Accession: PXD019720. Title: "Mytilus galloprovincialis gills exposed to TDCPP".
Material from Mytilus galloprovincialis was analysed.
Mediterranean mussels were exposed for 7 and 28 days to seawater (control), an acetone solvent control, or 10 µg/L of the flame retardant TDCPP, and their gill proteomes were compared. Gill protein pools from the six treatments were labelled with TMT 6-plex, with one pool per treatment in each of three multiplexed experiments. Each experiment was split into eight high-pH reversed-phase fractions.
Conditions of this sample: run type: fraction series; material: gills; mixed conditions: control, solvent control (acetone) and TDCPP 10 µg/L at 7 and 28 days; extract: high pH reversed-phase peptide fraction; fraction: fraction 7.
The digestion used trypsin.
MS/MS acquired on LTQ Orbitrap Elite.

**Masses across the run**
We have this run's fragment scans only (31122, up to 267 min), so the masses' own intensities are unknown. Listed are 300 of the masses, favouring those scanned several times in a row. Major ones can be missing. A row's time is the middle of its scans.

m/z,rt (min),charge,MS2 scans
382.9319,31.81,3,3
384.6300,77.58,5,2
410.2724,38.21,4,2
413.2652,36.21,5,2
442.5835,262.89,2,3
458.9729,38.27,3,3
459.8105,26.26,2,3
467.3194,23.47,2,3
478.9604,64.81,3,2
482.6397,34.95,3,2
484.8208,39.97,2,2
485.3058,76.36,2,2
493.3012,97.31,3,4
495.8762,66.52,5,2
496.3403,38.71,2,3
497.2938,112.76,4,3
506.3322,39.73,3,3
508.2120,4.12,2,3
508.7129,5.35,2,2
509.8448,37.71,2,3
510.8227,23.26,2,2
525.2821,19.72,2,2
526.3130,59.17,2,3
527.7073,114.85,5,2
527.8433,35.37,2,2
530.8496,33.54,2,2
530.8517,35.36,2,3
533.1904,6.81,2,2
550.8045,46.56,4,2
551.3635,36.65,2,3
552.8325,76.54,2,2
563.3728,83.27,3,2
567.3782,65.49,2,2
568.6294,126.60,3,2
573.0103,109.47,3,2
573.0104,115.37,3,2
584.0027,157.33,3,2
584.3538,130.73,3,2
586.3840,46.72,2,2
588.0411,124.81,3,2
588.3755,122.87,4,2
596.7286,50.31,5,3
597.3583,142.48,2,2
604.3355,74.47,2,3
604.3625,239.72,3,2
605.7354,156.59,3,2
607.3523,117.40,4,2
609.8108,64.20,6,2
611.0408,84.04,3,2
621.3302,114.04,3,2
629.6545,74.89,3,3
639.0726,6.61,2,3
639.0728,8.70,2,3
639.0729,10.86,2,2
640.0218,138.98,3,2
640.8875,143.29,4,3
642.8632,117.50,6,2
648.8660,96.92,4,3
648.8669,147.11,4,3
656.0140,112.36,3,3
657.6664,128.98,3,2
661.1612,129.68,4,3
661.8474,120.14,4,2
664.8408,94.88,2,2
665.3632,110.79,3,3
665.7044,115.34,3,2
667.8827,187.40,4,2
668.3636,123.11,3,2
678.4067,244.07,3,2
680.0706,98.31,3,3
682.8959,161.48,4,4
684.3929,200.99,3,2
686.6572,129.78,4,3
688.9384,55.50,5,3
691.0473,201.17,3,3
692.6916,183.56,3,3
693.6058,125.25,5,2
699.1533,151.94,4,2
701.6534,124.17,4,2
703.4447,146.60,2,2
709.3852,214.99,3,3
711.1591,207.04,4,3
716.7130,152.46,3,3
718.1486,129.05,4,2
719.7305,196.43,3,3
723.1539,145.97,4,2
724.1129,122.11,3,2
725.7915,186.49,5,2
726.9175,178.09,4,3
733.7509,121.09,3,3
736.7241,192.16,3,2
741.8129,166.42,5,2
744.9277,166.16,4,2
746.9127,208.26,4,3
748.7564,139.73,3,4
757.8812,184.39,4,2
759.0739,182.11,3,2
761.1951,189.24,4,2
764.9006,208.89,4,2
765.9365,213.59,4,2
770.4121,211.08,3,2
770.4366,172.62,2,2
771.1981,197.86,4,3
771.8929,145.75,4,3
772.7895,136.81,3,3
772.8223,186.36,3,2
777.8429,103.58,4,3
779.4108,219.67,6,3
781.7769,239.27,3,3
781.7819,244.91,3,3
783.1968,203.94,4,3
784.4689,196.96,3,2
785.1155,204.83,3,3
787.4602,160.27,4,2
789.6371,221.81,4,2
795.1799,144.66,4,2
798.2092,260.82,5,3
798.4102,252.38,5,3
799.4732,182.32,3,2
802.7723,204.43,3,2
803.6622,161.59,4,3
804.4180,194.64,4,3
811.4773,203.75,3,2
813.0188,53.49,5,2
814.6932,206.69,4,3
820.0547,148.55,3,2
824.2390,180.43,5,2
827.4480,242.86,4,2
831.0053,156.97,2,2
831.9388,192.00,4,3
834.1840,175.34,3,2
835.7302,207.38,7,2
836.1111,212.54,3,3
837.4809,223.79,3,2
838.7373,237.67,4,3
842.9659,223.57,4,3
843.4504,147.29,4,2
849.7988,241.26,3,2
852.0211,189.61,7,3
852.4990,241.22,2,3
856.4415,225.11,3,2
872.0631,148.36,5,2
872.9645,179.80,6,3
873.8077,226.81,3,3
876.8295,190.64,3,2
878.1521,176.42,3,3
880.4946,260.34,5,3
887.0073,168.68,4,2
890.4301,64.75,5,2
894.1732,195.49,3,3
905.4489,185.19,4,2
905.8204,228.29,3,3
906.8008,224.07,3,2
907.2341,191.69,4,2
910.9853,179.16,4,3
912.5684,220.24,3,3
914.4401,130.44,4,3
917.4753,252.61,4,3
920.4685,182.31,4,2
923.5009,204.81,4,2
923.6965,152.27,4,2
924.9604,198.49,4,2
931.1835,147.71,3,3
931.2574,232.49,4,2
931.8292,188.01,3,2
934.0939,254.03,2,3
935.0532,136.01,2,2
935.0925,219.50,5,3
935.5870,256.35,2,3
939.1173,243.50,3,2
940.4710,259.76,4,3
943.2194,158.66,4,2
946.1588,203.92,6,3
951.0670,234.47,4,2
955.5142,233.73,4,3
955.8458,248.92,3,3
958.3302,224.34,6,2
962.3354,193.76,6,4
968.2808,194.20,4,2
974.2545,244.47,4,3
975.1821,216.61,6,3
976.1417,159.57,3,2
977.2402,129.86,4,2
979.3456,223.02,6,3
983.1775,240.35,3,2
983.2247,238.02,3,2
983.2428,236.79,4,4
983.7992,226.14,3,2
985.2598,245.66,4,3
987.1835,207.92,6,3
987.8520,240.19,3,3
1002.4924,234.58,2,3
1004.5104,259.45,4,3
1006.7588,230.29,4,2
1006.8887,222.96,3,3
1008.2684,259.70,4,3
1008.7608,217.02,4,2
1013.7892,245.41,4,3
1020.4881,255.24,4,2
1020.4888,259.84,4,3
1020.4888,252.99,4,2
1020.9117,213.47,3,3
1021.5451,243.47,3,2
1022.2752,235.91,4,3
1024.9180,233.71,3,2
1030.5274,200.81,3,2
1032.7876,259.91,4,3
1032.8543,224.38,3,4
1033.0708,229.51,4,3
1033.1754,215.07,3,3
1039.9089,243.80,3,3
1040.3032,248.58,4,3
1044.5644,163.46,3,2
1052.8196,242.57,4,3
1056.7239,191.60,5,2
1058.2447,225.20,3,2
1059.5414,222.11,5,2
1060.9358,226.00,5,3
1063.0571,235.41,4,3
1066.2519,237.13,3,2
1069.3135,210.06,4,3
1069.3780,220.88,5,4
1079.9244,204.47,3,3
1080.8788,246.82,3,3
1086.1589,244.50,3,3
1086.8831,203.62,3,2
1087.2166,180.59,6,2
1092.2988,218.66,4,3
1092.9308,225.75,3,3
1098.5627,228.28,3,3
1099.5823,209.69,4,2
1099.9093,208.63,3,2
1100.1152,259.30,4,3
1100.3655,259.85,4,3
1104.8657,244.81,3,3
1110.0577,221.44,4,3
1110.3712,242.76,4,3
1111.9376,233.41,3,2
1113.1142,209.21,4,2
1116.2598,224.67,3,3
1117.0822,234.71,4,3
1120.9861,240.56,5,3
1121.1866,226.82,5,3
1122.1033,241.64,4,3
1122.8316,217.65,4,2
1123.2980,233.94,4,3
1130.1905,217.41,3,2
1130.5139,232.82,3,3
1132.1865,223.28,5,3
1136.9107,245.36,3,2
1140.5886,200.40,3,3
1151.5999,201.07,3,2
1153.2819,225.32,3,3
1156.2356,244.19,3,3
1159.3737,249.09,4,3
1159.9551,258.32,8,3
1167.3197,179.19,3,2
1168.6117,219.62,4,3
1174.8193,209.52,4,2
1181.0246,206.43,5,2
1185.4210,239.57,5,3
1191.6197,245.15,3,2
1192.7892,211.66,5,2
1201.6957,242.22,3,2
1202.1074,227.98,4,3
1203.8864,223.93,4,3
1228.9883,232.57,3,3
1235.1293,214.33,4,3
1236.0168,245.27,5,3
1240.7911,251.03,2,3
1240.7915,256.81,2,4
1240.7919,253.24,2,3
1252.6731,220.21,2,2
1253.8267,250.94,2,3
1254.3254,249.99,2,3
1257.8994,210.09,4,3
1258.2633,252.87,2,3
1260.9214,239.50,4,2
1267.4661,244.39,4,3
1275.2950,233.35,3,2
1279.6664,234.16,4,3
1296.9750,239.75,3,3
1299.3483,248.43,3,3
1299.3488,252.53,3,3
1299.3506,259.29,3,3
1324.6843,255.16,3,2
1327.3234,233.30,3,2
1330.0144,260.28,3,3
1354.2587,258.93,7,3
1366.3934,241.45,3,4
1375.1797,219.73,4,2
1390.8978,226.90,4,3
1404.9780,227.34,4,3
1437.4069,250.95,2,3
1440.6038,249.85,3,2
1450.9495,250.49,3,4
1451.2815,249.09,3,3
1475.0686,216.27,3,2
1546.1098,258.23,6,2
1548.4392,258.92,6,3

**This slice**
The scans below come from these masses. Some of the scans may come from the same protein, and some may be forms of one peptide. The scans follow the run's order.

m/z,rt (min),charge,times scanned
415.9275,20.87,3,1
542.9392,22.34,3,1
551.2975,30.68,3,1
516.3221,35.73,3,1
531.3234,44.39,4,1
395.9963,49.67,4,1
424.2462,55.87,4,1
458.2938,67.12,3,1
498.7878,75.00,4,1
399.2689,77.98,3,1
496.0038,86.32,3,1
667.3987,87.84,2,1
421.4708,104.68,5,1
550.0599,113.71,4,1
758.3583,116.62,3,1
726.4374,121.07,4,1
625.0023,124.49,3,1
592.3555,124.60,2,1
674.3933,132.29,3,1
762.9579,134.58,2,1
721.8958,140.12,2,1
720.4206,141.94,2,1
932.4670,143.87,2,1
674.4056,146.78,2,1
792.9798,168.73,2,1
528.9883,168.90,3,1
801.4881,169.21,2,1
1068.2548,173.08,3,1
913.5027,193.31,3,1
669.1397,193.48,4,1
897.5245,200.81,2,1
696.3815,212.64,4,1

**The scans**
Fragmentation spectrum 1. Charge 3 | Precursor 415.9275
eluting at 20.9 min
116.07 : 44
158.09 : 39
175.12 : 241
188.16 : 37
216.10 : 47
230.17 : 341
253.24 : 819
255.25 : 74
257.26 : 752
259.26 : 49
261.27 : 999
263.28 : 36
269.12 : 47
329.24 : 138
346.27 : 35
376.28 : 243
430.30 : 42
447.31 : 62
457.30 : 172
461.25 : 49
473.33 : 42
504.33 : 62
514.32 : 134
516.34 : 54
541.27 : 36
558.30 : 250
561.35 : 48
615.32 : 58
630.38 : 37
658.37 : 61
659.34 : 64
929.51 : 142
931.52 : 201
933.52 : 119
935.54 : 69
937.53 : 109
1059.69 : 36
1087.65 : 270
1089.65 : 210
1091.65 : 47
Annotated peaks: y(1) +R at 175.12, y(4) +ASQ at 461.25, y(5) +P at 558.30, y(6) +T at 659.34, y(1)-NH3 at 158.09, y(5)-NH3 at 541.27, whole tag at 230.17
Proposed peptides: {"[TMT6plex]-K[TMT6plex]TPASQR": "fairly confident"}

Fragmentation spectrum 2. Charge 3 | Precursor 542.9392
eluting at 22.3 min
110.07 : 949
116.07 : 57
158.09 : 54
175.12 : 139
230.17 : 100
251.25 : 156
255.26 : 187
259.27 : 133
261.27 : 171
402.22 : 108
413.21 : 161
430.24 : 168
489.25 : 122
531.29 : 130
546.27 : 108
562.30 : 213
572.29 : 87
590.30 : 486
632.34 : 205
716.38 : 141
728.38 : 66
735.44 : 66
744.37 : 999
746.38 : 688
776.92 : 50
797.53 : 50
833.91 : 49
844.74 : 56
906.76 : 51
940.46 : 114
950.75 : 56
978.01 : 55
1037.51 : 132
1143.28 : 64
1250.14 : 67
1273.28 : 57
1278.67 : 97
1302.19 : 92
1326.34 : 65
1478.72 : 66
Annotated peaks: y(1) +R at 175.12, y(4) +PSA at 430.24, y(5) +T at 531.29, y(6) +T at 632.34, y(7) +N at 746.38, y(9) +GH at 940.46, y(10) +P at 1037.51, b(2) +[TMT6plex]-GD at 402.22, b(3) +S at 489.25, b(4) +T at 590.30, b(6) +PG at 744.37, y(1)-NH3 at 158.09, y(4)-NH3 at 413.21, y(7)-H2O at 728.38, b(4)-H2O at 572.29, a(4) at 562.30, a(6) at 716.38, Imm-H at 110.07, whole tag at 230.17
Proposed peptides: {"[TMT6plex]-GDSTPGHNTTPSAR": "confident"}

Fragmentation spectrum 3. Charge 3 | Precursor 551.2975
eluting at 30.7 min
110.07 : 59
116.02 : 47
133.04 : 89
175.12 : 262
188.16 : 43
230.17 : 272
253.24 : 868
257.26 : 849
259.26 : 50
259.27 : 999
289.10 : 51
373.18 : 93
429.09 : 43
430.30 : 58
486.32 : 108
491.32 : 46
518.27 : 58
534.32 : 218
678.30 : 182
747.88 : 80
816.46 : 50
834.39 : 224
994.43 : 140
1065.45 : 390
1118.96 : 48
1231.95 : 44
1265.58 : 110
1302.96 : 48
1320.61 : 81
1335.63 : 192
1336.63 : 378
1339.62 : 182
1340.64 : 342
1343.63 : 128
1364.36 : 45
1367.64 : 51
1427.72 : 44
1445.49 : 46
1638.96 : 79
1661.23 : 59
Annotated peaks: y(1) +R at 175.12, y(4) +QNT at 518.27, y(5) +C[Carbamidomethyl] at 678.30, y(7) +GV at 834.39, y(8) +C[Carbamidomethyl] at 994.43, y(9) +A at 1065.45, y(3)-NH3 at 373.18, Imm-C(cam) at 133.04, whole tag at 230.17
Proposed peptides: {"[TMT6plex]-K[TMT6plex]AC[Carbamidomethyl]GVC[Carbamidomethyl]QNTR": "confident"}

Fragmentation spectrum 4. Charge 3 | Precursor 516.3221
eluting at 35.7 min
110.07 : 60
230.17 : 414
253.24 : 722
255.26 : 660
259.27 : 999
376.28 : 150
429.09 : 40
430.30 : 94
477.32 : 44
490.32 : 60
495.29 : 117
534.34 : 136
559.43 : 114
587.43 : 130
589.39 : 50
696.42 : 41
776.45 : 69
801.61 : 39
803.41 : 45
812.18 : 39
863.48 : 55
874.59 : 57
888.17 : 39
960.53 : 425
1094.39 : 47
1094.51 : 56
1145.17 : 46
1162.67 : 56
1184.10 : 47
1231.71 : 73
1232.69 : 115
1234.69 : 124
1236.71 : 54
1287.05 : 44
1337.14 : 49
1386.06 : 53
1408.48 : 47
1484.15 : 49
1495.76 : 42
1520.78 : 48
Annotated peaks: y(1) +K[TMT6plex] at 376.28, y(2) +T at 477.32, y(3) +G at 534.34, y(5) +NQ at 776.45, y(6) +S at 863.48, y(7) +P at 960.53, b(1) +[TMT6plex]-K[TMT6plex] at 587.43, a(1) at 559.43, whole tag at 230.17
Proposed peptides: {"[TMT6plex]-K[TMT6plex]PSNQGTK[TMT6plex]": "confident"}

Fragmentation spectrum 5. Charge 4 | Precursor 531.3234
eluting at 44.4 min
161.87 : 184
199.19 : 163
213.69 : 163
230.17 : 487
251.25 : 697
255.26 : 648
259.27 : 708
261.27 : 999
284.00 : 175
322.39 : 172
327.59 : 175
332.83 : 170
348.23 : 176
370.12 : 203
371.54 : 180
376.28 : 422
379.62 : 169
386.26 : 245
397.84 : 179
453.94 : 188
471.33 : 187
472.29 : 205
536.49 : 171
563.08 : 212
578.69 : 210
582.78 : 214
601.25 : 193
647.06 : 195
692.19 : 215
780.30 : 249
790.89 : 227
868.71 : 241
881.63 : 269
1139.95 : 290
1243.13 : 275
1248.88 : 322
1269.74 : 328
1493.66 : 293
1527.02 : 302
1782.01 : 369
Annotated peaks: no ion series assigned
Proposed peptides: unidentified

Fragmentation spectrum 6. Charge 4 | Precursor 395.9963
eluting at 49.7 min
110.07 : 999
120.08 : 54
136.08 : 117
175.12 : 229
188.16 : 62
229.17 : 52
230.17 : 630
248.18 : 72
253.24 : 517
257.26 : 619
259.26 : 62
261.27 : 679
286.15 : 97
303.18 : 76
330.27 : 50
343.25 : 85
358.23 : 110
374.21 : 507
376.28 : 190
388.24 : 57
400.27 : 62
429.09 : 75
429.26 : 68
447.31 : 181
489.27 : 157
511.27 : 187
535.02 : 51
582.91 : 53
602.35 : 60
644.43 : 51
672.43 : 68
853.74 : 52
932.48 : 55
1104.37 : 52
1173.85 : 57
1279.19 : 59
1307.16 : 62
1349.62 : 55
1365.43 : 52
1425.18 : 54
Annotated peaks: y(1) +R at 175.12, y(2) +Q at 303.18, y(3) +A at 374.21, y(4) +H at 511.27, b(1) +[TMT6plex]-L at 343.25, y(2)-NH3 at 286.15, Imm-H at 110.07, whole tag at 230.17
Proposed peptides: {"[TMT6plex]-LK[TMT6plex]ELQHAQR": "fairly confident"}

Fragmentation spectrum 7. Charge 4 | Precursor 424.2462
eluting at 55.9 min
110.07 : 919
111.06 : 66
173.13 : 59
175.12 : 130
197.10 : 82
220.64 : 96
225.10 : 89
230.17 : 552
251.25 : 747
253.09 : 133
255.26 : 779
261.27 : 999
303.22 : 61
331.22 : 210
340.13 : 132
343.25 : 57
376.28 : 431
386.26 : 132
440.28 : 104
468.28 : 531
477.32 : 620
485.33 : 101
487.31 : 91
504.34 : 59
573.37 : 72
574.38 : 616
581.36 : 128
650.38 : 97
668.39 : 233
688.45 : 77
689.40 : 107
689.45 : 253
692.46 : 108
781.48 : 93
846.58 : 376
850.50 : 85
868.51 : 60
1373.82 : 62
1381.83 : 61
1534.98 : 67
Annotated peaks: y(1) +K[TMT6plex] at 376.28, y(2) +T at 477.32, y(3) +P at 574.38, y(4) +D at 689.40, b(1) +[TMT6plex]-T at 331.22, b(2) +H at 468.28, b(3) +L at 581.36, b(4) +S at 668.39, b(5) +L at 781.48, b(6) +S at 868.51, b(4)-H2O at 650.38, b(6)-H2O at 850.50, a(1) at 303.22, a(2) at 440.28, internal SH-CO at 197.10, internal SH at 225.10, internal HD at 253.09, internal SHD at 340.13, Imm-H at 110.07, whole tag at 230.17
Proposed peptides: {"[TMT6plex]-THLSLSHDPTK[TMT6plex]": "confident"}

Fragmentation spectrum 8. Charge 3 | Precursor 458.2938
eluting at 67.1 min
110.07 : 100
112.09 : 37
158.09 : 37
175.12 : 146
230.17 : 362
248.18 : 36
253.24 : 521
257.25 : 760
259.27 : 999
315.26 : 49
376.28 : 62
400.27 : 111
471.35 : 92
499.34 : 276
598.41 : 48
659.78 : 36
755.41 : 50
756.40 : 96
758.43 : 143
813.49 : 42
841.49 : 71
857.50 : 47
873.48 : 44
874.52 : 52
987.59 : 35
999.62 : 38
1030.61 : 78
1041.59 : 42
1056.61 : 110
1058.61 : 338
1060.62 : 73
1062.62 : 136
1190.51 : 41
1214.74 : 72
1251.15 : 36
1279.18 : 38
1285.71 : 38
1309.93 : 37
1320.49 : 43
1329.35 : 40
Annotated peaks: y(1) +R at 175.12, y(5) at 874.52, y(7) +GV at 1030.61, b(2) +[TMT6plex]-LG at 400.27, b(3) +V at 499.34, b(4) +V at 598.41, b(6) +NE at 841.49, y(1)-NH3 at 158.09, y(4)-NH3 at 758.43, y(5)-NH3 at 857.50, a(1) at 315.26, a(3) at 471.35, Imm-R-NH3 at 112.09, whole tag at 230.17
Proposed peptides: {"[TMT6plex]-LGVVNEK[TMT6plex]R": "confident"}

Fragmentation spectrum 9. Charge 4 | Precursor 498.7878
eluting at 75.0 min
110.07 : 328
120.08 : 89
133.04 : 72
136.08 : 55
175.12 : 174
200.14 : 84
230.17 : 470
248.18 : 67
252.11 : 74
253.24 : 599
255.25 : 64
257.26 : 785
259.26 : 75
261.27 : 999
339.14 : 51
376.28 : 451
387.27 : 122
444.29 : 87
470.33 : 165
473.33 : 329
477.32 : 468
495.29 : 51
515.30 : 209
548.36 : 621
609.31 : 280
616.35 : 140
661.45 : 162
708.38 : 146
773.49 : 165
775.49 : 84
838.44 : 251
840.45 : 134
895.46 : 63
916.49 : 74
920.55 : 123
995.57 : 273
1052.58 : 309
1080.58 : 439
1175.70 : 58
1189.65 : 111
Annotated peaks: y(1) +K[TMT6plex] at 376.28, y(2) +T at 477.32, y(3) +A at 548.36, y(4) +I at 661.45, y(5) +N at 775.49, b(3) +[TMT6plex]-AK[TMT6plex]D at 773.49, b(4) +F at 920.55, b(5) +C[Carbamidomethyl] at 1080.58, Imm-F at 120.08, Imm-C(cam) at 133.04, whole tag at 230.17
Proposed peptides: {"[TMT6plex]-AK[TMT6plex]DFC[Carbamidomethyl]HNIATK[TMT6plex]": "confident"}

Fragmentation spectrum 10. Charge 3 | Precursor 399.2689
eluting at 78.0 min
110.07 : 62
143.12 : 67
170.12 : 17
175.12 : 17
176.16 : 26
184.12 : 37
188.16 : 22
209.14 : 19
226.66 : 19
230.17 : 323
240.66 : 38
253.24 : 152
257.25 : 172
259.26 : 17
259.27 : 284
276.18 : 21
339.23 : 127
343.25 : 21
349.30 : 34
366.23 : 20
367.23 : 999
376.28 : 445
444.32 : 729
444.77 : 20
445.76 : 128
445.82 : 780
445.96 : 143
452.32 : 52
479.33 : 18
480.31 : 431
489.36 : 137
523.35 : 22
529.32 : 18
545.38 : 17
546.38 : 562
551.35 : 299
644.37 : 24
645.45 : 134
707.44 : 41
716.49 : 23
Annotated peaks: y(1) +K[TMT6plex] at 376.28, y(2) +L at 489.36, y(3) +G at 546.38, y(4) +V at 645.45, y(5) +A at 716.49, b(1) +[TMT6plex]-H at 367.23, b(1)^2 at 184.12, b(2) +L at 480.31, b(2)^2 at 240.66, b(3) +A at 551.35, b(3)^2 at 276.18, b(5) +VG at 707.44, a(1) at 339.23, a(2) at 452.32, a(3) at 523.35, Imm-H at 110.07, whole tag at 230.17
Proposed peptides: {"[TMT6plex]-HLAVGLK[TMT6plex]": "confident"}

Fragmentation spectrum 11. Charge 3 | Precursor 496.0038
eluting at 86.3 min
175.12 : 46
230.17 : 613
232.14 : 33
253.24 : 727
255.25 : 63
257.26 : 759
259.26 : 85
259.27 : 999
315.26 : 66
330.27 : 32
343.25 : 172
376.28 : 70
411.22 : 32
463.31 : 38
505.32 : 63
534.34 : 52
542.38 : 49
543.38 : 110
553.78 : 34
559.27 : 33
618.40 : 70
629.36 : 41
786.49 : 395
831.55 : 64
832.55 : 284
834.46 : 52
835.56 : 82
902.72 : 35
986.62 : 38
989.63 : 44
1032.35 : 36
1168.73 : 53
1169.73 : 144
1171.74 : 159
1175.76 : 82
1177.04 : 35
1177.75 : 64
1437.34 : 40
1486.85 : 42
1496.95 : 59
Annotated peaks: y(1) +K[TMT6plex] at 376.28, y(2) +E at 505.32, y(3) +I at 618.40, y(5) +PA at 786.49, b(1) +[TMT6plex]-L at 343.25, a(1) at 315.26, whole tag at 230.17
Proposed peptides: {"[TMT6plex]-LK[TMT6plex]PAIEK[TMT6plex]": "fairly confident"}

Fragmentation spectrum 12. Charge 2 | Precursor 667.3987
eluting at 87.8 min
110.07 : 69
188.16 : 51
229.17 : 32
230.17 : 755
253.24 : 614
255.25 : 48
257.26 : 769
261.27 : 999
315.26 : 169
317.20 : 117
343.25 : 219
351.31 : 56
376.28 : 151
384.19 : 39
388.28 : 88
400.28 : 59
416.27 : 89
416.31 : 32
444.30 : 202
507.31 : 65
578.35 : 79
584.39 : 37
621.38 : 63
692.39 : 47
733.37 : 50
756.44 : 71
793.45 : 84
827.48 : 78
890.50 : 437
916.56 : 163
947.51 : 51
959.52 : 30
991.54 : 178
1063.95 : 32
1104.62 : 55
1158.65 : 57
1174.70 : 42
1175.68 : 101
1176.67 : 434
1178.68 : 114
Annotated peaks: y(1) +K[TMT6plex] at 376.28, y(2) +M at 507.31, y(3) +A at 578.35, y(4) +N at 692.39, y(5) +T at 793.45, y(6) +P at 890.50, y(7) +T at 991.54, b(1) +[TMT6plex]-I at 343.25, b(2) +T at 444.30, b(5) +PTN at 756.44, b(6) +A at 827.48, a(1) at 315.26, a(2) at 416.31, internal PTNA at 384.19, whole tag at 230.17
Proposed peptides: {"[TMT6plex]-ITPTNAMK[TMT6plex]": "confident"}

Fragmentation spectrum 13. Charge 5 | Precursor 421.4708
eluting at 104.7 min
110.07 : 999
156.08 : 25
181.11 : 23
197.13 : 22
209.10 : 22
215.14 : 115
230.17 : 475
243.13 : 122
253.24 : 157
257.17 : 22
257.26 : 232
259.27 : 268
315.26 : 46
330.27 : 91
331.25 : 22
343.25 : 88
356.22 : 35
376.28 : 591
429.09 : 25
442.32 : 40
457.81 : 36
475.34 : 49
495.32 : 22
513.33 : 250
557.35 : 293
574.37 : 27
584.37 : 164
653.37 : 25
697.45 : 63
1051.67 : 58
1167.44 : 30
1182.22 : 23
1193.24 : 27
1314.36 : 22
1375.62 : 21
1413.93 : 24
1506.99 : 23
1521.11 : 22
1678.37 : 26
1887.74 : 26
Annotated peaks: y(1) +K[TMT6plex] at 376.28, y(2) +H at 513.33, y(2)^2 at 257.17, y(3) +A at 584.37, y(4) +L at 697.45, b(1) +[TMT6plex]-I at 343.25, b(2) +V at 442.32, b(3) +D at 557.35, b(4)^2 +K[TMT6plex] at 457.81, b(5) +H at 1051.67, y(2)-H2O at 495.32, a(1) at 315.26, internal AH-CO at 181.11, internal AH at 209.10, internal LE-CO at 215.14, internal LE at 243.13, internal LEI at 356.22, Imm-H at 110.07, whole tag at 230.17
Proposed peptides: {"[TMT6plex]-IVDK[TMT6plex]HLEILAHK[TMT6plex]": "confident"}

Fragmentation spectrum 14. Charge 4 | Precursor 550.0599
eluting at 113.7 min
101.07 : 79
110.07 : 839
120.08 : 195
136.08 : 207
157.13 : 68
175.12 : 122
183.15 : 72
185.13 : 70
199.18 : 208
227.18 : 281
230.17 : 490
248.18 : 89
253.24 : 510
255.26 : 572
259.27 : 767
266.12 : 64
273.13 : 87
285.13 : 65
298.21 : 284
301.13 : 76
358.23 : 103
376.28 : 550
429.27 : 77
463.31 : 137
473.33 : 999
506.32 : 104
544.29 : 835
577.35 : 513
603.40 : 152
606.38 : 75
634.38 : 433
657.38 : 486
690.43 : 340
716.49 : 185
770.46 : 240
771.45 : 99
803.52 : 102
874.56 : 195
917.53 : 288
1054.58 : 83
Annotated peaks: y(1) +K[TMT6plex] at 376.28, y(2) +P at 473.33, b(1) +[TMT6plex]-Q at 358.23, b(2) +A at 429.27, b(3) +D at 544.29, b(4) +I at 657.38, b(5) +I at 770.46, b(6) +F at 917.53, internal II-CO at 199.18, internal II at 227.18, internal HQ at 266.12, internal HY-CO at 273.13, internal FH at 285.13, internal HY at 301.13, Imm-Q at 101.07, Imm-H at 110.07, Imm-F at 120.08, Imm-Y at 136.08, whole tag at 230.17
Proposed peptides: {"[TMT6plex]-QADIIFHYHQELPK[TMT6plex]": "confident"}

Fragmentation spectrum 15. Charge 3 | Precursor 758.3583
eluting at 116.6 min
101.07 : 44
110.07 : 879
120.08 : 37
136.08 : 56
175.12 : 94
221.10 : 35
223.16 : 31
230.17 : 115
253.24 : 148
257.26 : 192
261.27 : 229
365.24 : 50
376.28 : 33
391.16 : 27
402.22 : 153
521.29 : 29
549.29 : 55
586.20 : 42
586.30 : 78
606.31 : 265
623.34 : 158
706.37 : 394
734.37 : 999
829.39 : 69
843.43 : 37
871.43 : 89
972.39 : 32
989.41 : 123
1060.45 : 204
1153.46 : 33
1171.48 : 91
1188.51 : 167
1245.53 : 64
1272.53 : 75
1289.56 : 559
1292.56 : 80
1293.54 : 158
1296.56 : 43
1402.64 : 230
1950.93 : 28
Annotated peaks: y(1) +R at 175.12, y(4) +FYT at 586.30, y(6) +NE at 829.39, y(7) +C[Carbamidomethyl] at 989.41, y(8) +A at 1060.45, y(9) +Q at 1188.51, y(10) +T at 1289.56, y(11) +L at 1402.64, b(2) +[TMT6plex]-GD at 402.22, b(3) +F at 549.29, b(4) +G at 606.31, b(5) +Q at 734.37, b(6) +H at 871.43, y(7)-NH3 at 972.39, y(9)-NH3 at 1171.48, y(10)-NH3 at 1272.53, a(3) at 521.29, a(5) at 706.37, a(6) at 843.43, internal NEF at 391.16, Imm-Q at 101.07, Imm-H at 110.07, Imm-F at 120.08, Imm-Y at 136.08, whole tag at 230.17
Proposed peptides: {"[TMT6plex]-GDFGQHLTQAC[Carbamidomethyl]NEFYTR": "confident"}

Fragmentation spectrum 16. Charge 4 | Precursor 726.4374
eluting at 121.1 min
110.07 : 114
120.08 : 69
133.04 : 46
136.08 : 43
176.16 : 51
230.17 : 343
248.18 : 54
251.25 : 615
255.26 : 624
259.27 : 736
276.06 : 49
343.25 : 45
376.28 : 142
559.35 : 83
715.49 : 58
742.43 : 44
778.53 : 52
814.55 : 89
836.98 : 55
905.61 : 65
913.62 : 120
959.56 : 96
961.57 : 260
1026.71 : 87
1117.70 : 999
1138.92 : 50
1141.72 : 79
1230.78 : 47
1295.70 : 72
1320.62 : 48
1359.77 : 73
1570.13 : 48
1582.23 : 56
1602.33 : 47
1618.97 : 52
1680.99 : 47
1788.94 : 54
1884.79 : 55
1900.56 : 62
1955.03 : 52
Annotated peaks: y(1) +K[TMT6plex] at 376.28, y(4) +ATK[TMT6plex] at 905.61, y(6) +PD at 1117.70, y(6)^2 at 559.35, y(7) +I at 1230.78, b(3) +[TMT6plex]-K[TMT6plex]GA at 715.49, b(4) +V at 814.55, b(5) +V at 913.62, b(6) +I at 1026.71, b(7) +D at 1141.72, b(12)^2 at 836.98, internal PDATK[TMT6plex] at 742.43, Imm-C(cam) at 133.04, whole tag at 230.17
Proposed peptides: {"[TMT6plex]-K[TMT6plex]GAVVIDC[Carbamidomethyl]GINSIPDATK[TMT6plex]K[TMT6plex]": "confident"}

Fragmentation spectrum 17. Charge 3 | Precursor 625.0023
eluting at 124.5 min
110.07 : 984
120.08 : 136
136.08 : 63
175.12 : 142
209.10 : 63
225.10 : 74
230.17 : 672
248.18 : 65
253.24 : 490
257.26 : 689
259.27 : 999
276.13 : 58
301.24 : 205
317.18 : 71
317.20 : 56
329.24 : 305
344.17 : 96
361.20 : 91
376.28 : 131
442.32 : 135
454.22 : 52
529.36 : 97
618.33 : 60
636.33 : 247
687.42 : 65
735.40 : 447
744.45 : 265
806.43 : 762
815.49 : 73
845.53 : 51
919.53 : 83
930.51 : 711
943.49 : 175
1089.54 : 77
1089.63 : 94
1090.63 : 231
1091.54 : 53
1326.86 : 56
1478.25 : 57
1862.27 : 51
Annotated peaks: y(1) +R at 175.12, y(2) +W at 361.20, y(4) +FQ at 636.33, y(5) +V at 735.40, y(6) +A at 806.43, y(7) +H at 943.49, b(1) +[TMT6plex]-V at 329.24, b(2) +I at 442.32, b(3) +S at 529.36, b(5) +TG at 687.42, b(6) +G at 744.45, b(7) +A at 815.49, b(8) +D at 930.51, y(2)-NH3 at 344.17, a(1) at 301.24, internal HA at 209.10, internal FQ at 276.13, Imm-H at 110.07, Imm-F at 120.08, whole tag at 230.17
Proposed peptides: {"[TMT6plex]-VISTGGADHAVFQWR": "confident"}

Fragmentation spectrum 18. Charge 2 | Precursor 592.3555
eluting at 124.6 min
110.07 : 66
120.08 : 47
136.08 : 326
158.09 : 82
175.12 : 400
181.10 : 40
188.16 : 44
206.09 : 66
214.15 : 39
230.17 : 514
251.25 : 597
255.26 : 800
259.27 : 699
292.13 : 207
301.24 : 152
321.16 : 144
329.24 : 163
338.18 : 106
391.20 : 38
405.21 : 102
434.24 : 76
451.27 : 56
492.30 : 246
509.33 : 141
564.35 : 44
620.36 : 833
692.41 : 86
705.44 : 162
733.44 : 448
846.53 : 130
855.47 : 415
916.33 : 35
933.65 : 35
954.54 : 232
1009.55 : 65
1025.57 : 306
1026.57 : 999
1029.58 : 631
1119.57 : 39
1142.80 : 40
Annotated peaks: y(1) +R at 175.12, y(2) +Y at 338.18, y(3) +L at 451.27, y(4) +I at 564.35, y(5) +Q at 692.41, y(6) +Y at 855.47, b(1) +[TMT6plex]-V at 329.24, b(2) +Y at 492.30, b(3) +Q at 620.36, b(4) +I at 733.44, b(5) +L at 846.53, y(1)-NH3 at 158.09, y(2)-NH3 at 321.16, y(3)-NH3 at 434.24, a(1) at 301.24, a(4) at 705.44, internal YQI at 405.21, Imm-Y at 136.08, whole tag at 230.17
Proposed peptides: {"[TMT6plex]-VYQILYR": "confident"}

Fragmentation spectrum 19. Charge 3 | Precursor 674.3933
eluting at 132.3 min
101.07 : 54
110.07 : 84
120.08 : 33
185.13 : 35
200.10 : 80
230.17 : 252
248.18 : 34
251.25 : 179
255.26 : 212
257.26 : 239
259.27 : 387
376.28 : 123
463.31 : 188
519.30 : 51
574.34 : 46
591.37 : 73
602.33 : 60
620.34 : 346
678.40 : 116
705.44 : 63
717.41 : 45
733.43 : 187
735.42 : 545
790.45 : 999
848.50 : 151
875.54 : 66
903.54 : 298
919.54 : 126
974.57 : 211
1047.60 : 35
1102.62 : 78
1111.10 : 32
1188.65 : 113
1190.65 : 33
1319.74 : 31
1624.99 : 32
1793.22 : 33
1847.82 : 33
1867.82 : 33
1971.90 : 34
Annotated peaks: y(1) +K[TMT6plex] at 376.28, y(2) +S at 463.31, y(3) +Q at 591.37, y(4) +S at 678.40, y(5) +G at 735.42, y(6) +L at 848.50, y(7) +A at 919.54, y(8) +Q at 1047.60, b(3) +[TMT6plex]-STT at 519.30, b(4) +T at 620.34, b(5) +I at 733.43, b(6) +G at 790.45, b(7) +L at 903.54, b(8) +A at 974.57, b(9) +Q at 1102.62, y(3)-NH3 at 574.34, y(5)-H2O at 717.41, b(4)-H2O at 602.33, a(5) at 705.44, a(7) at 875.54, internal LA at 185.13, internal AQ at 200.10, Imm-Q at 101.07, whole tag at 230.17
Proposed peptides: {"[TMT6plex]-STTTIGLAQALGSQSK[TMT6plex]": "confident"}

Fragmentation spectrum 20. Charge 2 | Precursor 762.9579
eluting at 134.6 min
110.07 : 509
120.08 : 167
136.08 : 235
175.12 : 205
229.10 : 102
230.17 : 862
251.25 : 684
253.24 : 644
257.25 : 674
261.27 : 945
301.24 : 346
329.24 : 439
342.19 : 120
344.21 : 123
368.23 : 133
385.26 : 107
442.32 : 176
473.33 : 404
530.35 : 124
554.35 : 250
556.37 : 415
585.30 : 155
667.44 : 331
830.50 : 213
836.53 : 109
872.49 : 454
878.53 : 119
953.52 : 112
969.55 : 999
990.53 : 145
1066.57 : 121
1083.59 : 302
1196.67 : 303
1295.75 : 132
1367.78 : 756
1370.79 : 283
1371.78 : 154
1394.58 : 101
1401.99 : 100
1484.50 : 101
Annotated peaks: y(1) +R at 175.12, y(3) +PI at 385.26, y(8) at 872.49, y(9) +P at 969.55, y(10) +N at 1083.59, y(11) +L at 1196.67, b(1) +[TMT6plex]-V at 329.24, b(2) +L at 442.32, b(3) +N at 556.37, b(7) at 878.53, y(3)-NH3 at 368.23, y(10)-NH3 at 1066.57, a(1) at 301.24, internal PPAGYV at 585.30, Imm-Y at 136.08, whole tag at 230.17
Proposed peptides: {"[TMT6plex]-VLNPPAGYVPIR": "confident"}
Probably mixed in: [TMT6plex]-NPLIYC[Carbamidomethyl]HFAQGIGDPK[TMT6plex] [z=3] - y(2) at 473.33, b(3) at 554.35, b(4) at 667.44, b(5) at 830.50, b(6) at 990.53

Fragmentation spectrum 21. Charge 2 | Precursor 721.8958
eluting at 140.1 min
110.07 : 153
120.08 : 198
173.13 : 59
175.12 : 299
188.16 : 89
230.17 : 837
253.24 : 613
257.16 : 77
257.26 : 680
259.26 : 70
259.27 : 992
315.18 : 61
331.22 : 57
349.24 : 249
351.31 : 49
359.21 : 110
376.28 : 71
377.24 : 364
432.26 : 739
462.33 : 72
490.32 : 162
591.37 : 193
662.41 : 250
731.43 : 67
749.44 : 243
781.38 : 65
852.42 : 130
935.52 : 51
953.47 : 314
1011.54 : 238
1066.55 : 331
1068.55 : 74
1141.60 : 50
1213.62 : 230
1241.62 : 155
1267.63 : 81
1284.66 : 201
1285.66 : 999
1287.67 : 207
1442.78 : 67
Annotated peaks: y(1) +R at 175.12, y(4) +GTV at 432.26, y(7) +SFD at 781.38, y(8) +A at 852.42, y(9) +T at 953.47, y(10) +I at 1066.55, b(1) +[TMT6plex]-F at 377.24, b(2) +I at 490.32, b(3) +T at 591.37, b(4) +A at 662.41, b(5) +S at 749.44, b(7) +FD at 1011.54, b(8) +G at 1068.55, y(2)-NH3 at 257.16, b(5)-H2O at 731.43, a(1) at 349.24, a(2) at 462.33, precursor at 1442.78, Imm-F at 120.08, whole tag at 230.17
Proposed peptides: {"[TMT6plex]-FITASFDGTVR": "confident"}

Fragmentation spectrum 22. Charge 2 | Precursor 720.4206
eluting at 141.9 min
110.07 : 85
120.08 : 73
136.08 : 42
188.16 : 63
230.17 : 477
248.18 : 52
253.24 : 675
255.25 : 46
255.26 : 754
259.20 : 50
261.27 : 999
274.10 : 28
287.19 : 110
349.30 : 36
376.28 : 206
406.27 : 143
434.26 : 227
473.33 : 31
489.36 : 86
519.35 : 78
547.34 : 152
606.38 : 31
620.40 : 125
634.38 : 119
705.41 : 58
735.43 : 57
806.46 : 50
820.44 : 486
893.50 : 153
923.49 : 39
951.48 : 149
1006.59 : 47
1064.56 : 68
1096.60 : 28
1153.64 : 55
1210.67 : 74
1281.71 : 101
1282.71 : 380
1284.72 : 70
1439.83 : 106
Annotated peaks: y(1) +K[TMT6plex] at 376.28, y(2) +I at 489.36, y(3) +M at 620.40, y(4) +D at 735.43, y(5) +A at 806.46, b(3) +[TMT6plex]-QYI at 634.38, b(4) +A at 705.41, b(5) +D at 820.44, b(6) +M at 951.48, b(7) +I at 1064.56, a(3) at 606.38, a(6) at 923.49, precursor at 1439.83, Imm-Y at 136.08, whole tag at 230.17
Proposed peptides: {"[TMT6plex]-QYIADMIK[TMT6plex]": "confident"}

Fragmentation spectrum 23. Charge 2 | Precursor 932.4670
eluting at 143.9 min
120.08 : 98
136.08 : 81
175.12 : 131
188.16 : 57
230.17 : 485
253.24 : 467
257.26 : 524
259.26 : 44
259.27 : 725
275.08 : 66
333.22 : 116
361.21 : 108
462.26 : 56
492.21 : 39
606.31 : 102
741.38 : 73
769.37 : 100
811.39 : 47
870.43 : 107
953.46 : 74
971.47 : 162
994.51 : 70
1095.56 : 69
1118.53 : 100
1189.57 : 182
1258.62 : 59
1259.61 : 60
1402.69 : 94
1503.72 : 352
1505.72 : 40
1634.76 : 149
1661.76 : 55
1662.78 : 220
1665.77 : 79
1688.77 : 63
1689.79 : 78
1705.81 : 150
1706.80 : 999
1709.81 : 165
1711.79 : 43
Annotated peaks: y(1) +R at 175.12, y(9) at 994.51, y(10) +T at 1095.56, y(11) +Y at 1258.62, y(13) +GS at 1402.69, y(14) +T at 1503.72, b(1) +[TMT6plex]-M at 361.21, b(2) +T at 462.26, b(4) +GS at 606.31, b(5) +Y at 769.37, b(6) +T at 870.43, b(7) +T at 971.47, b(8) +F at 1118.53, b(9) +A at 1189.57, b(7)-H2O at 953.46, a(1) at 333.22, a(5) at 741.38, internal C[Carbamidomethyl]GG at 275.08, Imm-F at 120.08, Imm-Y at 136.08, whole tag at 230.17
Proposed peptides: {"[TMT6plex]-MTGSYTTFAIC[Carbamidomethyl]GGIR": "confident"}

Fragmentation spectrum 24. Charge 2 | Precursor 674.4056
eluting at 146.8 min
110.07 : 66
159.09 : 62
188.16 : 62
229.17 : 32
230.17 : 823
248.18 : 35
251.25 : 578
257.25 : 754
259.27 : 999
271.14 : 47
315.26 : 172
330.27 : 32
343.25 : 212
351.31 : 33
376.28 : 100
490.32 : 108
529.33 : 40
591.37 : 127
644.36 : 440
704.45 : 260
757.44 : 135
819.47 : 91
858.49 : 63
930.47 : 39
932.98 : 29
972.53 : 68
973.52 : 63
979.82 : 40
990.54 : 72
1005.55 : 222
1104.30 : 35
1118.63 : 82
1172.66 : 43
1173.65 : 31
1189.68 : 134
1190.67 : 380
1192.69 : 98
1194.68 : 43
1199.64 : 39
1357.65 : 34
Annotated peaks: y(1) +K[TMT6plex] at 376.28, y(2) +N at 490.32, y(3) +T at 591.37, y(4) +L at 704.45, y(5) +D at 819.47, y(6) +W at 1005.55, b(1) +[TMT6plex]-L at 343.25, b(2) +W at 529.33, b(3) +D at 644.36, b(4) +L at 757.44, b(5) +T at 858.49, b(6) +N at 972.53, a(1) at 315.26, Imm-W at 159.09, whole tag at 230.17
Proposed peptides: {"[TMT6plex]-LWDLTNK[TMT6plex]": "confident"}

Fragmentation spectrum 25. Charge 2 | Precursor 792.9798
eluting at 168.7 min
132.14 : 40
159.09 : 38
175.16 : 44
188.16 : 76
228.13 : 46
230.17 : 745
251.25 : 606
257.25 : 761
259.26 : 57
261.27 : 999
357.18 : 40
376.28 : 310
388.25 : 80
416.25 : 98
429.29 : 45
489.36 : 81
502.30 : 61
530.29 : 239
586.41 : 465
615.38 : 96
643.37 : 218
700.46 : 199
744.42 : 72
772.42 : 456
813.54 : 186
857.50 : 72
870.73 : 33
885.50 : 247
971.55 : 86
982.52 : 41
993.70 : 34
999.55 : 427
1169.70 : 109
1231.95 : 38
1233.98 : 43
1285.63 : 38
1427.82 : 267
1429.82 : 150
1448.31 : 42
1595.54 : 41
Annotated peaks: y(1) +K[TMT6plex] at 376.28, y(2) +L at 489.36, y(3) +P at 586.41, y(4) +N at 700.46, y(5) +L at 813.54, y(8) +NLE at 1169.70, b(1) +[TMT6plex]-W at 416.25, b(2) +N at 530.29, b(3) +L at 643.37, b(4) +E at 772.42, b(5) +L at 885.50, b(6) +N at 999.55, b(6)-NH3 at 982.52, a(1) at 388.25, a(2) at 502.30, a(3) at 615.38, a(4) at 744.42, a(5) at 857.50, a(6) at 971.55, internal NL at 228.13, internal NLE at 357.18, Imm-W at 159.09, whole tag at 230.17
Proposed peptides: {"[TMT6plex]-WNLELNPLK[TMT6plex]": "confident"}

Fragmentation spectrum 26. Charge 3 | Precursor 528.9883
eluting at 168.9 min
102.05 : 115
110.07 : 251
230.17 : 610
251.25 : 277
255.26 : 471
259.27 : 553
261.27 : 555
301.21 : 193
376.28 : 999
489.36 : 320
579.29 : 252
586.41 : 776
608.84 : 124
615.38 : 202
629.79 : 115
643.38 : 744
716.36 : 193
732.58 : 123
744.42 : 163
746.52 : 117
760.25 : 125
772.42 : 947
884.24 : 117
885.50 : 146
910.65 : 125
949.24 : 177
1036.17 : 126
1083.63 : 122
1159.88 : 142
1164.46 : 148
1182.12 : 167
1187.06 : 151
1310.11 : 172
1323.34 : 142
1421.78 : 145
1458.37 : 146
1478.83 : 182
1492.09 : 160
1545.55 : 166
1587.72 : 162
Same neutral mass as scan 25, in a different charge state and at about the same time. Recurring here: that scan's b(3), b(4), b(5), y(1), y(2) and y(3).
Annotated peaks: y(1) +K[TMT6plex] at 376.28, y(2) +L at 489.36, y(3) +P at 586.41, b(3) +[TMT6plex]-WNL at 643.38, b(4) +E at 772.42, b(5) +L at 885.50, a(3) at 615.38, a(4) at 744.42, Imm-E at 102.05, whole tag at 230.17
Proposed peptides: {"[TMT6plex]-WNLELNPLK[TMT6plex]": "confident"}

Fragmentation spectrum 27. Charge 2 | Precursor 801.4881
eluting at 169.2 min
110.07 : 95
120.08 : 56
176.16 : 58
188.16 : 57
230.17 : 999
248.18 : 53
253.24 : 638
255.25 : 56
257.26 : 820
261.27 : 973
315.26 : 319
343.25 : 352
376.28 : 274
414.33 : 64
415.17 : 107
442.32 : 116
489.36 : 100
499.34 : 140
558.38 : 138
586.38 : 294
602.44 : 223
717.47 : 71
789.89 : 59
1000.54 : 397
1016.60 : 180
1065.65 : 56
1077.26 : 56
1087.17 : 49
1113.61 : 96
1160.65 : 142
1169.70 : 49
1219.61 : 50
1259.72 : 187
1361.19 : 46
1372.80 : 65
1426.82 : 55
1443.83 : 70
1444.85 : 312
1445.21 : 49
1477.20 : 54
Annotated peaks: y(1) +K[TMT6plex] at 376.28, y(2) +L at 489.36, y(3) +L at 602.44, y(4) +D at 717.47, y(7) +PMA at 1016.60, y(9) +GS at 1160.65, y(10) +V at 1259.72, b(1) +[TMT6plex]-I at 343.25, b(2) +V at 442.32, b(3) +G at 499.34, b(4) +S at 586.38, b(8) at 1000.54, b(9) +L at 1113.61, a(1) at 315.26, a(2) at 414.33, a(4) at 558.38, internal PMAD at 415.17, whole tag at 230.17
Proposed peptides: {"[TMT6plex]-IVGSPMADLLK[TMT6plex]": "confident"}

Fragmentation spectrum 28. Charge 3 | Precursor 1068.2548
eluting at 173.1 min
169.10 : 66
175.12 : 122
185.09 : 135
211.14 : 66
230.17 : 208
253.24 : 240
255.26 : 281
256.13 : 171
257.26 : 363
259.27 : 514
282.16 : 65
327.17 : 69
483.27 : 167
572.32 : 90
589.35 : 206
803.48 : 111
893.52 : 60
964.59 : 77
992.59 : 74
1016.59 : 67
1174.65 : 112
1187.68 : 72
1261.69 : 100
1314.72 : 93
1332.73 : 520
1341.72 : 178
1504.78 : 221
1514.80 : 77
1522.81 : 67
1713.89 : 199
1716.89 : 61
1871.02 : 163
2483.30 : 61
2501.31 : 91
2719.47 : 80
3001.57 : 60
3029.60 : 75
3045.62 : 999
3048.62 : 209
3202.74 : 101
Annotated peaks: y(1) +R at 175.12, y(5) at 589.35, y(7) +TL at 803.48, y(9) +NV at 1016.59, y(11) +GT at 1174.65, y(12) +S at 1261.69, y(13) +A at 1332.73, y(15) +GD at 1504.78, b(2) +[Acetyl]-AA at 185.09, b(3) +A at 256.13, b(4) +A at 327.17, b(5) +R at 483.27, b(9) at 893.52, b(10) +V at 992.59, b(13) +YGE at 1341.72, b(16) +K[TMT6plex]GD at 1871.02, b(23) at 2501.31, y(5)-NH3 at 572.32, y(13)-H2O at 1314.72, b(23)-H2O at 2483.30, a(10) at 964.59, precursor at 3202.74, internal PA at 169.10, internal PL at 211.14, whole tag at 230.17
Proposed peptides: {"[Acetyl]-AAAARPLISVYGEK[TMT6plex]GDASGTNVTLPAVFR": "confident"}

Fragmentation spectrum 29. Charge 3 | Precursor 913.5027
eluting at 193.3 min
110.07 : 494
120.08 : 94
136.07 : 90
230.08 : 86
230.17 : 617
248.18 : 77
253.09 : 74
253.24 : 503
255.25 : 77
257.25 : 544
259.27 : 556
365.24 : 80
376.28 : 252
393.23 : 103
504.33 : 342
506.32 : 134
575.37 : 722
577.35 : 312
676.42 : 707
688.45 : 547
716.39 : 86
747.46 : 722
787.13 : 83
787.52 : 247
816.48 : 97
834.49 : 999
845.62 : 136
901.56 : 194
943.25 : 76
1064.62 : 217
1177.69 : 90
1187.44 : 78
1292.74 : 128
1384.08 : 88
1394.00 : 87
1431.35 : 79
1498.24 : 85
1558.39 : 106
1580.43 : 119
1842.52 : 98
Annotated peaks: y(1) +K[TMT6plex] at 376.28, y(2) +Q at 504.33, y(3) +A at 575.37, y(4) +I at 688.45, y(5) +V at 787.52, y(6) +N at 901.56, y(7) +Y at 1064.62, y(9) +DI at 1292.74, b(1) +[TMT6plex]-Y at 393.23, b(2) +L at 506.32, b(3) +A at 577.35, b(4) +V at 676.42, b(5) +A at 747.46, b(6) +S at 834.49, b(6)-H2O at 816.48, a(1) at 365.24, internal DN at 230.08, internal HD at 253.09, Imm-H at 110.07, Imm-F at 120.08, Imm-Y at 136.07, whole tag at 230.17
Proposed peptides: {"[TMT6plex]-YLAVASHDNFVDIYNVIAQK[TMT6plex]": "confident"}

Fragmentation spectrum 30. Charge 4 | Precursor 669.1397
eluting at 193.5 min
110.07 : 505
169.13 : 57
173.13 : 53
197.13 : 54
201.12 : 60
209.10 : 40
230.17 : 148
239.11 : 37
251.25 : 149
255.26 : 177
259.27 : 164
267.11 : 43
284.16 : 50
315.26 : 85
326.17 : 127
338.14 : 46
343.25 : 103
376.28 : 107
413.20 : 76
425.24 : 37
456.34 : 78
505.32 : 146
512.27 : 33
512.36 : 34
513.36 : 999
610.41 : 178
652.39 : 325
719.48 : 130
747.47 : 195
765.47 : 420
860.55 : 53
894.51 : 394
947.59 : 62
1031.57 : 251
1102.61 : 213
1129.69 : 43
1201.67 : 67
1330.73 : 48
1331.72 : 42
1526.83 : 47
Annotated peaks: y(1) +K[TMT6plex] at 376.28, y(2) +E at 505.32, y(3) +F at 652.39, y(4) +L at 765.47, y(5) +E at 894.51, y(6) +H at 1031.57, y(7) +A at 1102.61, y(8) +V at 1201.67, y(9) +E at 1330.73, y(11) +PV at 1526.83, b(1) +[TMT6plex]-L at 343.25, b(2) +L at 456.34, b(3) +G at 513.36, b(4) +P at 610.41, b(5) +H at 747.47, b(6) +I at 860.55, b(7) +S at 947.59, b(9)-H2O at 1129.69, a(1) at 315.26, a(5) at 719.48, internal PV-CO at 169.13, internal IS-CO at 173.13, internal PV at 197.13, internal IS at 201.12, internal AH at 209.10, internal HE-CO at 239.11, internal HE at 267.11, internal SPV at 284.16, internal PVE at 326.17, internal AHE at 338.14, internal SPVE at 413.20, internal PVEV at 425.24, Imm-H at 110.07, whole tag at 230.17
Proposed peptides: {"[TMT6plex]-LLGPHISISPVEVAHELFEK[TMT6plex]": "confident"}

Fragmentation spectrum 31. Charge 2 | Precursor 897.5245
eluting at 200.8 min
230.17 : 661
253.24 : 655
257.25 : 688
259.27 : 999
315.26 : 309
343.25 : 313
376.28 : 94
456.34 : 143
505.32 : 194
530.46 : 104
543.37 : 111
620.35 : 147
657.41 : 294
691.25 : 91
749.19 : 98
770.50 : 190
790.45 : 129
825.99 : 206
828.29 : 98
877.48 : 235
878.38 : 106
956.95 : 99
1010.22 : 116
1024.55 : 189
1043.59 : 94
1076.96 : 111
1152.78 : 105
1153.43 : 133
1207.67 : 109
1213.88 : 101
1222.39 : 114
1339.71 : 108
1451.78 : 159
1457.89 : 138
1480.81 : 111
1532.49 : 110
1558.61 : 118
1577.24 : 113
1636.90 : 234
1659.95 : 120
Annotated peaks: y(1) +K[TMT6plex] at 376.28, y(2) +E at 505.32, y(3) +D at 620.35, y(5) +GL at 790.45, y(6) +S at 877.48, y(7) +F at 1024.55, y(11) at 1451.78, b(1) +[TMT6plex]-L at 343.25, b(2) +L at 456.34, b(3) +S at 543.37, b(4) +N at 657.41, b(5) +L at 770.50, a(1) at 315.26, whole tag at 230.17
Proposed peptides: {"[TMT6plex]-LLSNLFSGLDEK[TMT6plex]": "confident"}

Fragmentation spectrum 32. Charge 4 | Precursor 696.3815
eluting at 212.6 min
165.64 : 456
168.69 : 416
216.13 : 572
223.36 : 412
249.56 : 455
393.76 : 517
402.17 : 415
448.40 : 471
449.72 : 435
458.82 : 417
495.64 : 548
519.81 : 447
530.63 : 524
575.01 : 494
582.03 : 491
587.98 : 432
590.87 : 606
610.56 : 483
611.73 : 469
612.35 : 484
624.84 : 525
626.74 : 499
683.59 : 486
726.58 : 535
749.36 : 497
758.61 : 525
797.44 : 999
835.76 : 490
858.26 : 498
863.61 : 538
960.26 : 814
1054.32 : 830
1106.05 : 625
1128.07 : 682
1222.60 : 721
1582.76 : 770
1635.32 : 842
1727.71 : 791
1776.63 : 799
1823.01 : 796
Annotated peaks: no ion series assigned
Proposed peptides: no reliable match

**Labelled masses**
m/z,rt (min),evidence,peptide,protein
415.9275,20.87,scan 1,[TMT6plex]-K[TMT6plex]TPASQR,U1 small nuclear ribonucleoprotein A (A0A8B6CJM7)
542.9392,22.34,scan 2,[TMT6plex]-GDSTPGHNTTPSAR,Splicing factor 3B subunit 1 (A0A8B6BL43)
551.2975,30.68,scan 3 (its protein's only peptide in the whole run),[TMT6plex]-K[TMT6plex]AC[Carbamidomethyl]GVC[Carbamidomethyl]QNTR,Metalloendopeptidase (A0A8B6GRQ7) (rests on one peptide)
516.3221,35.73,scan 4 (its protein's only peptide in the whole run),[TMT6plex]-K[TMT6plex]PSNQGTK[TMT6plex],Atrophin-1 interacting protein 3 (BAI1-associated protein 1) (A0A8B6ERI5) (rests on one peptide)
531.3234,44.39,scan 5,unknown,-
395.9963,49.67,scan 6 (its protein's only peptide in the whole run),[TMT6plex]-LK[TMT6plex]ELQHAQR,Testicular receptor 4 (A0A8B6GX85) (rests on one peptide)
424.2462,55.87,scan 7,[TMT6plex]-THLSLSHDPTK[TMT6plex],"C-1-tetrahydrofolate synthase, cytoplasmic (A0A8B6GBK5)"
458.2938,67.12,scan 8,[TMT6plex]-LGVVNEK[TMT6plex]R,Large subunit ribosomal protein L4e (A0A8B6BT14)
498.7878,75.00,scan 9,[TMT6plex]-AK[TMT6plex]DFC[Carbamidomethyl]HNIATK[TMT6plex],Myosin VII (A0A8B6H951)
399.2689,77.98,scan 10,[TMT6plex]-HLAVGLK[TMT6plex],Echinoderm microtubule-associated protein-like 6 (A0A8B6BJR3)
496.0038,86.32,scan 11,[TMT6plex]-LK[TMT6plex]PAIEK[TMT6plex],H15 domain-containing protein (A0A8B6DHD7)
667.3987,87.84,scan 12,[TMT6plex]-ITPTNAMK[TMT6plex],U1 small nuclear ribonucleoprotein A (A0A8B6CJM7)
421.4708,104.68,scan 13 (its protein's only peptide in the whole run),[TMT6plex]-IVDK[TMT6plex]HLEILAHK[TMT6plex],Thioredoxin domain-containing protein 9 (A0A8B6CEG6) (rests on one peptide)
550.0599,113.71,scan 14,[TMT6plex]-QADIIFHYHQELPK[TMT6plex],Myosin VII (A0A8B6H951)
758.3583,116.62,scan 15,[TMT6plex]-GDFGQHLTQAC[Carbamidomethyl]NEFYTR,Poly [ADP-ribose] polymerase (A0A8B6HEG2)
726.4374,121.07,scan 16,[TMT6plex]-K[TMT6plex]GAVVIDC[Carbamidomethyl]GINSIPDATK[TMT6plex]K[TMT6plex],"C-1-tetrahydrofolate synthase, cytoplasmic (A0A8B6GBK5)"
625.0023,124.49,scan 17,[TMT6plex]-VISTGGADHAVFQWR,Echinoderm microtubule-associated protein-like 6 (A0A8B6BJR3)
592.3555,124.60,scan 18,[TMT6plex]-VYQILYR,Sulfhydryl light chain (A0A8B6H183)
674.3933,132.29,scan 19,[TMT6plex]-STTTIGLAQALGSQSK[TMT6plex],"C-1-tetrahydrofolate synthase, cytoplasmic (A0A8B6GBK5)"
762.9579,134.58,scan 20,[TMT6plex]-VLNPPAGYVPIR,Splicing factor 3B subunit 1 (A0A8B6BL43)
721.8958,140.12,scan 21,[TMT6plex]-FITASFDGTVR,Echinoderm microtubule-associated protein-like 6 (A0A8B6BJR3)
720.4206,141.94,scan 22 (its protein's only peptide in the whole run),[TMT6plex]-QYIADMIK[TMT6plex],Novel STAND NTPase 3 domain-containing protein (A0A8B6EFP2) (rests on one peptide)
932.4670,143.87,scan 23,[TMT6plex]-MTGSYTTFAIC[Carbamidomethyl]GGIR,40S ribosomal protein S21 (A0A8B6CK63)
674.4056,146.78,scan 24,[TMT6plex]-LWDLTNK[TMT6plex],Echinoderm microtubule-associated protein-like 6 (A0A8B6BJR3)
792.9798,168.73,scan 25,[TMT6plex]-WNLELNPLK[TMT6plex],"C-1-tetrahydrofolate synthase, cytoplasmic (A0A8B6GBK5)"
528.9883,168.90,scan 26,[TMT6plex]-WNLELNPLK[TMT6plex],"C-1-tetrahydrofolate synthase, cytoplasmic (A0A8B6GBK5)"
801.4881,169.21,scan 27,[TMT6plex]-IVGSPMADLLK[TMT6plex],"C-1-tetrahydrofolate synthase, cytoplasmic (A0A8B6GBK5)"
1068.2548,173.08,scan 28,[Acetyl]-AAAARPLISVYGEK[TMT6plex]GDASGTNVTLPAVFR,Large subunit ribosomal protein L4e (A0A8B6BT14)
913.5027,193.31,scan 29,[TMT6plex]-YLAVASHDNFVDIYNVIAQK[TMT6plex],Echinoderm microtubule-associated protein-like 6 (A0A8B6BJR3)
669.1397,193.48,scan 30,[TMT6plex]-LLGPHISISPVEVAHELFEK[TMT6plex],Sulfhydryl light chain (A0A8B6H183)
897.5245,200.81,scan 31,[TMT6plex]-LLSNLFSGLDEK[TMT6plex],Eukaryotic translation initiation factor 3 subunit M (A0A8B6FAS4)
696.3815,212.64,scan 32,unknown,-

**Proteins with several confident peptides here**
- Scans 1 and 12: 2 peptides of U1 small nuclear ribonucleoprotein A (MGAL_10B086319, A0A8B6CJM7). These scans cover residues 117-123 and 229-236 of its 242 residues.
- Scans 2 and 20: 2 peptides of Splicing factor 3B subunit 1 (MGAL_10B092349B, A0A8B6BL43). These scans cover residues 269-282 and 449-460 of its 1393 residues.
- Scans 7, 16, 19, 25, 26 and 27: 5 peptides of C-1-tetrahydrofolate synthase, cytoplasmic (MGAL_10B025990, A0A8B6GBK5). These scans cover residues 174-184, 227-245, 301-309, 385-400 and 865-875 of its 933 residues.
- Scans 8 and 28: 2 peptides of Large subunit ribosomal protein L4e (MGAL_10B017633, A0A8B6BT14). These scans cover residues 369-397 and 720-727 of its 769 residues.
- Scans 9 and 14: 2 peptides of Myosin VII (MGAL_10B076755, A0A8B6H951). These scans cover residues 1893-1903 and 1977-1990 of its 2182 residues.
- Scans 10, 17, 21, 24 and 29: 5 peptides of Echinoderm microtubule-associated protein-like 6 (MGAL_10B049191, A0A8B6BJR3). These scans cover residues 459-473, 931-937, 974-993 and 1566-1583 of its 1720 residues.
- Scans 18 and 30: 2 peptides of Sulfhydryl light chain (MGAL_10B058084, A0A8B6H183). These scans cover residues 59-65 and 139-158 of its 190 residues.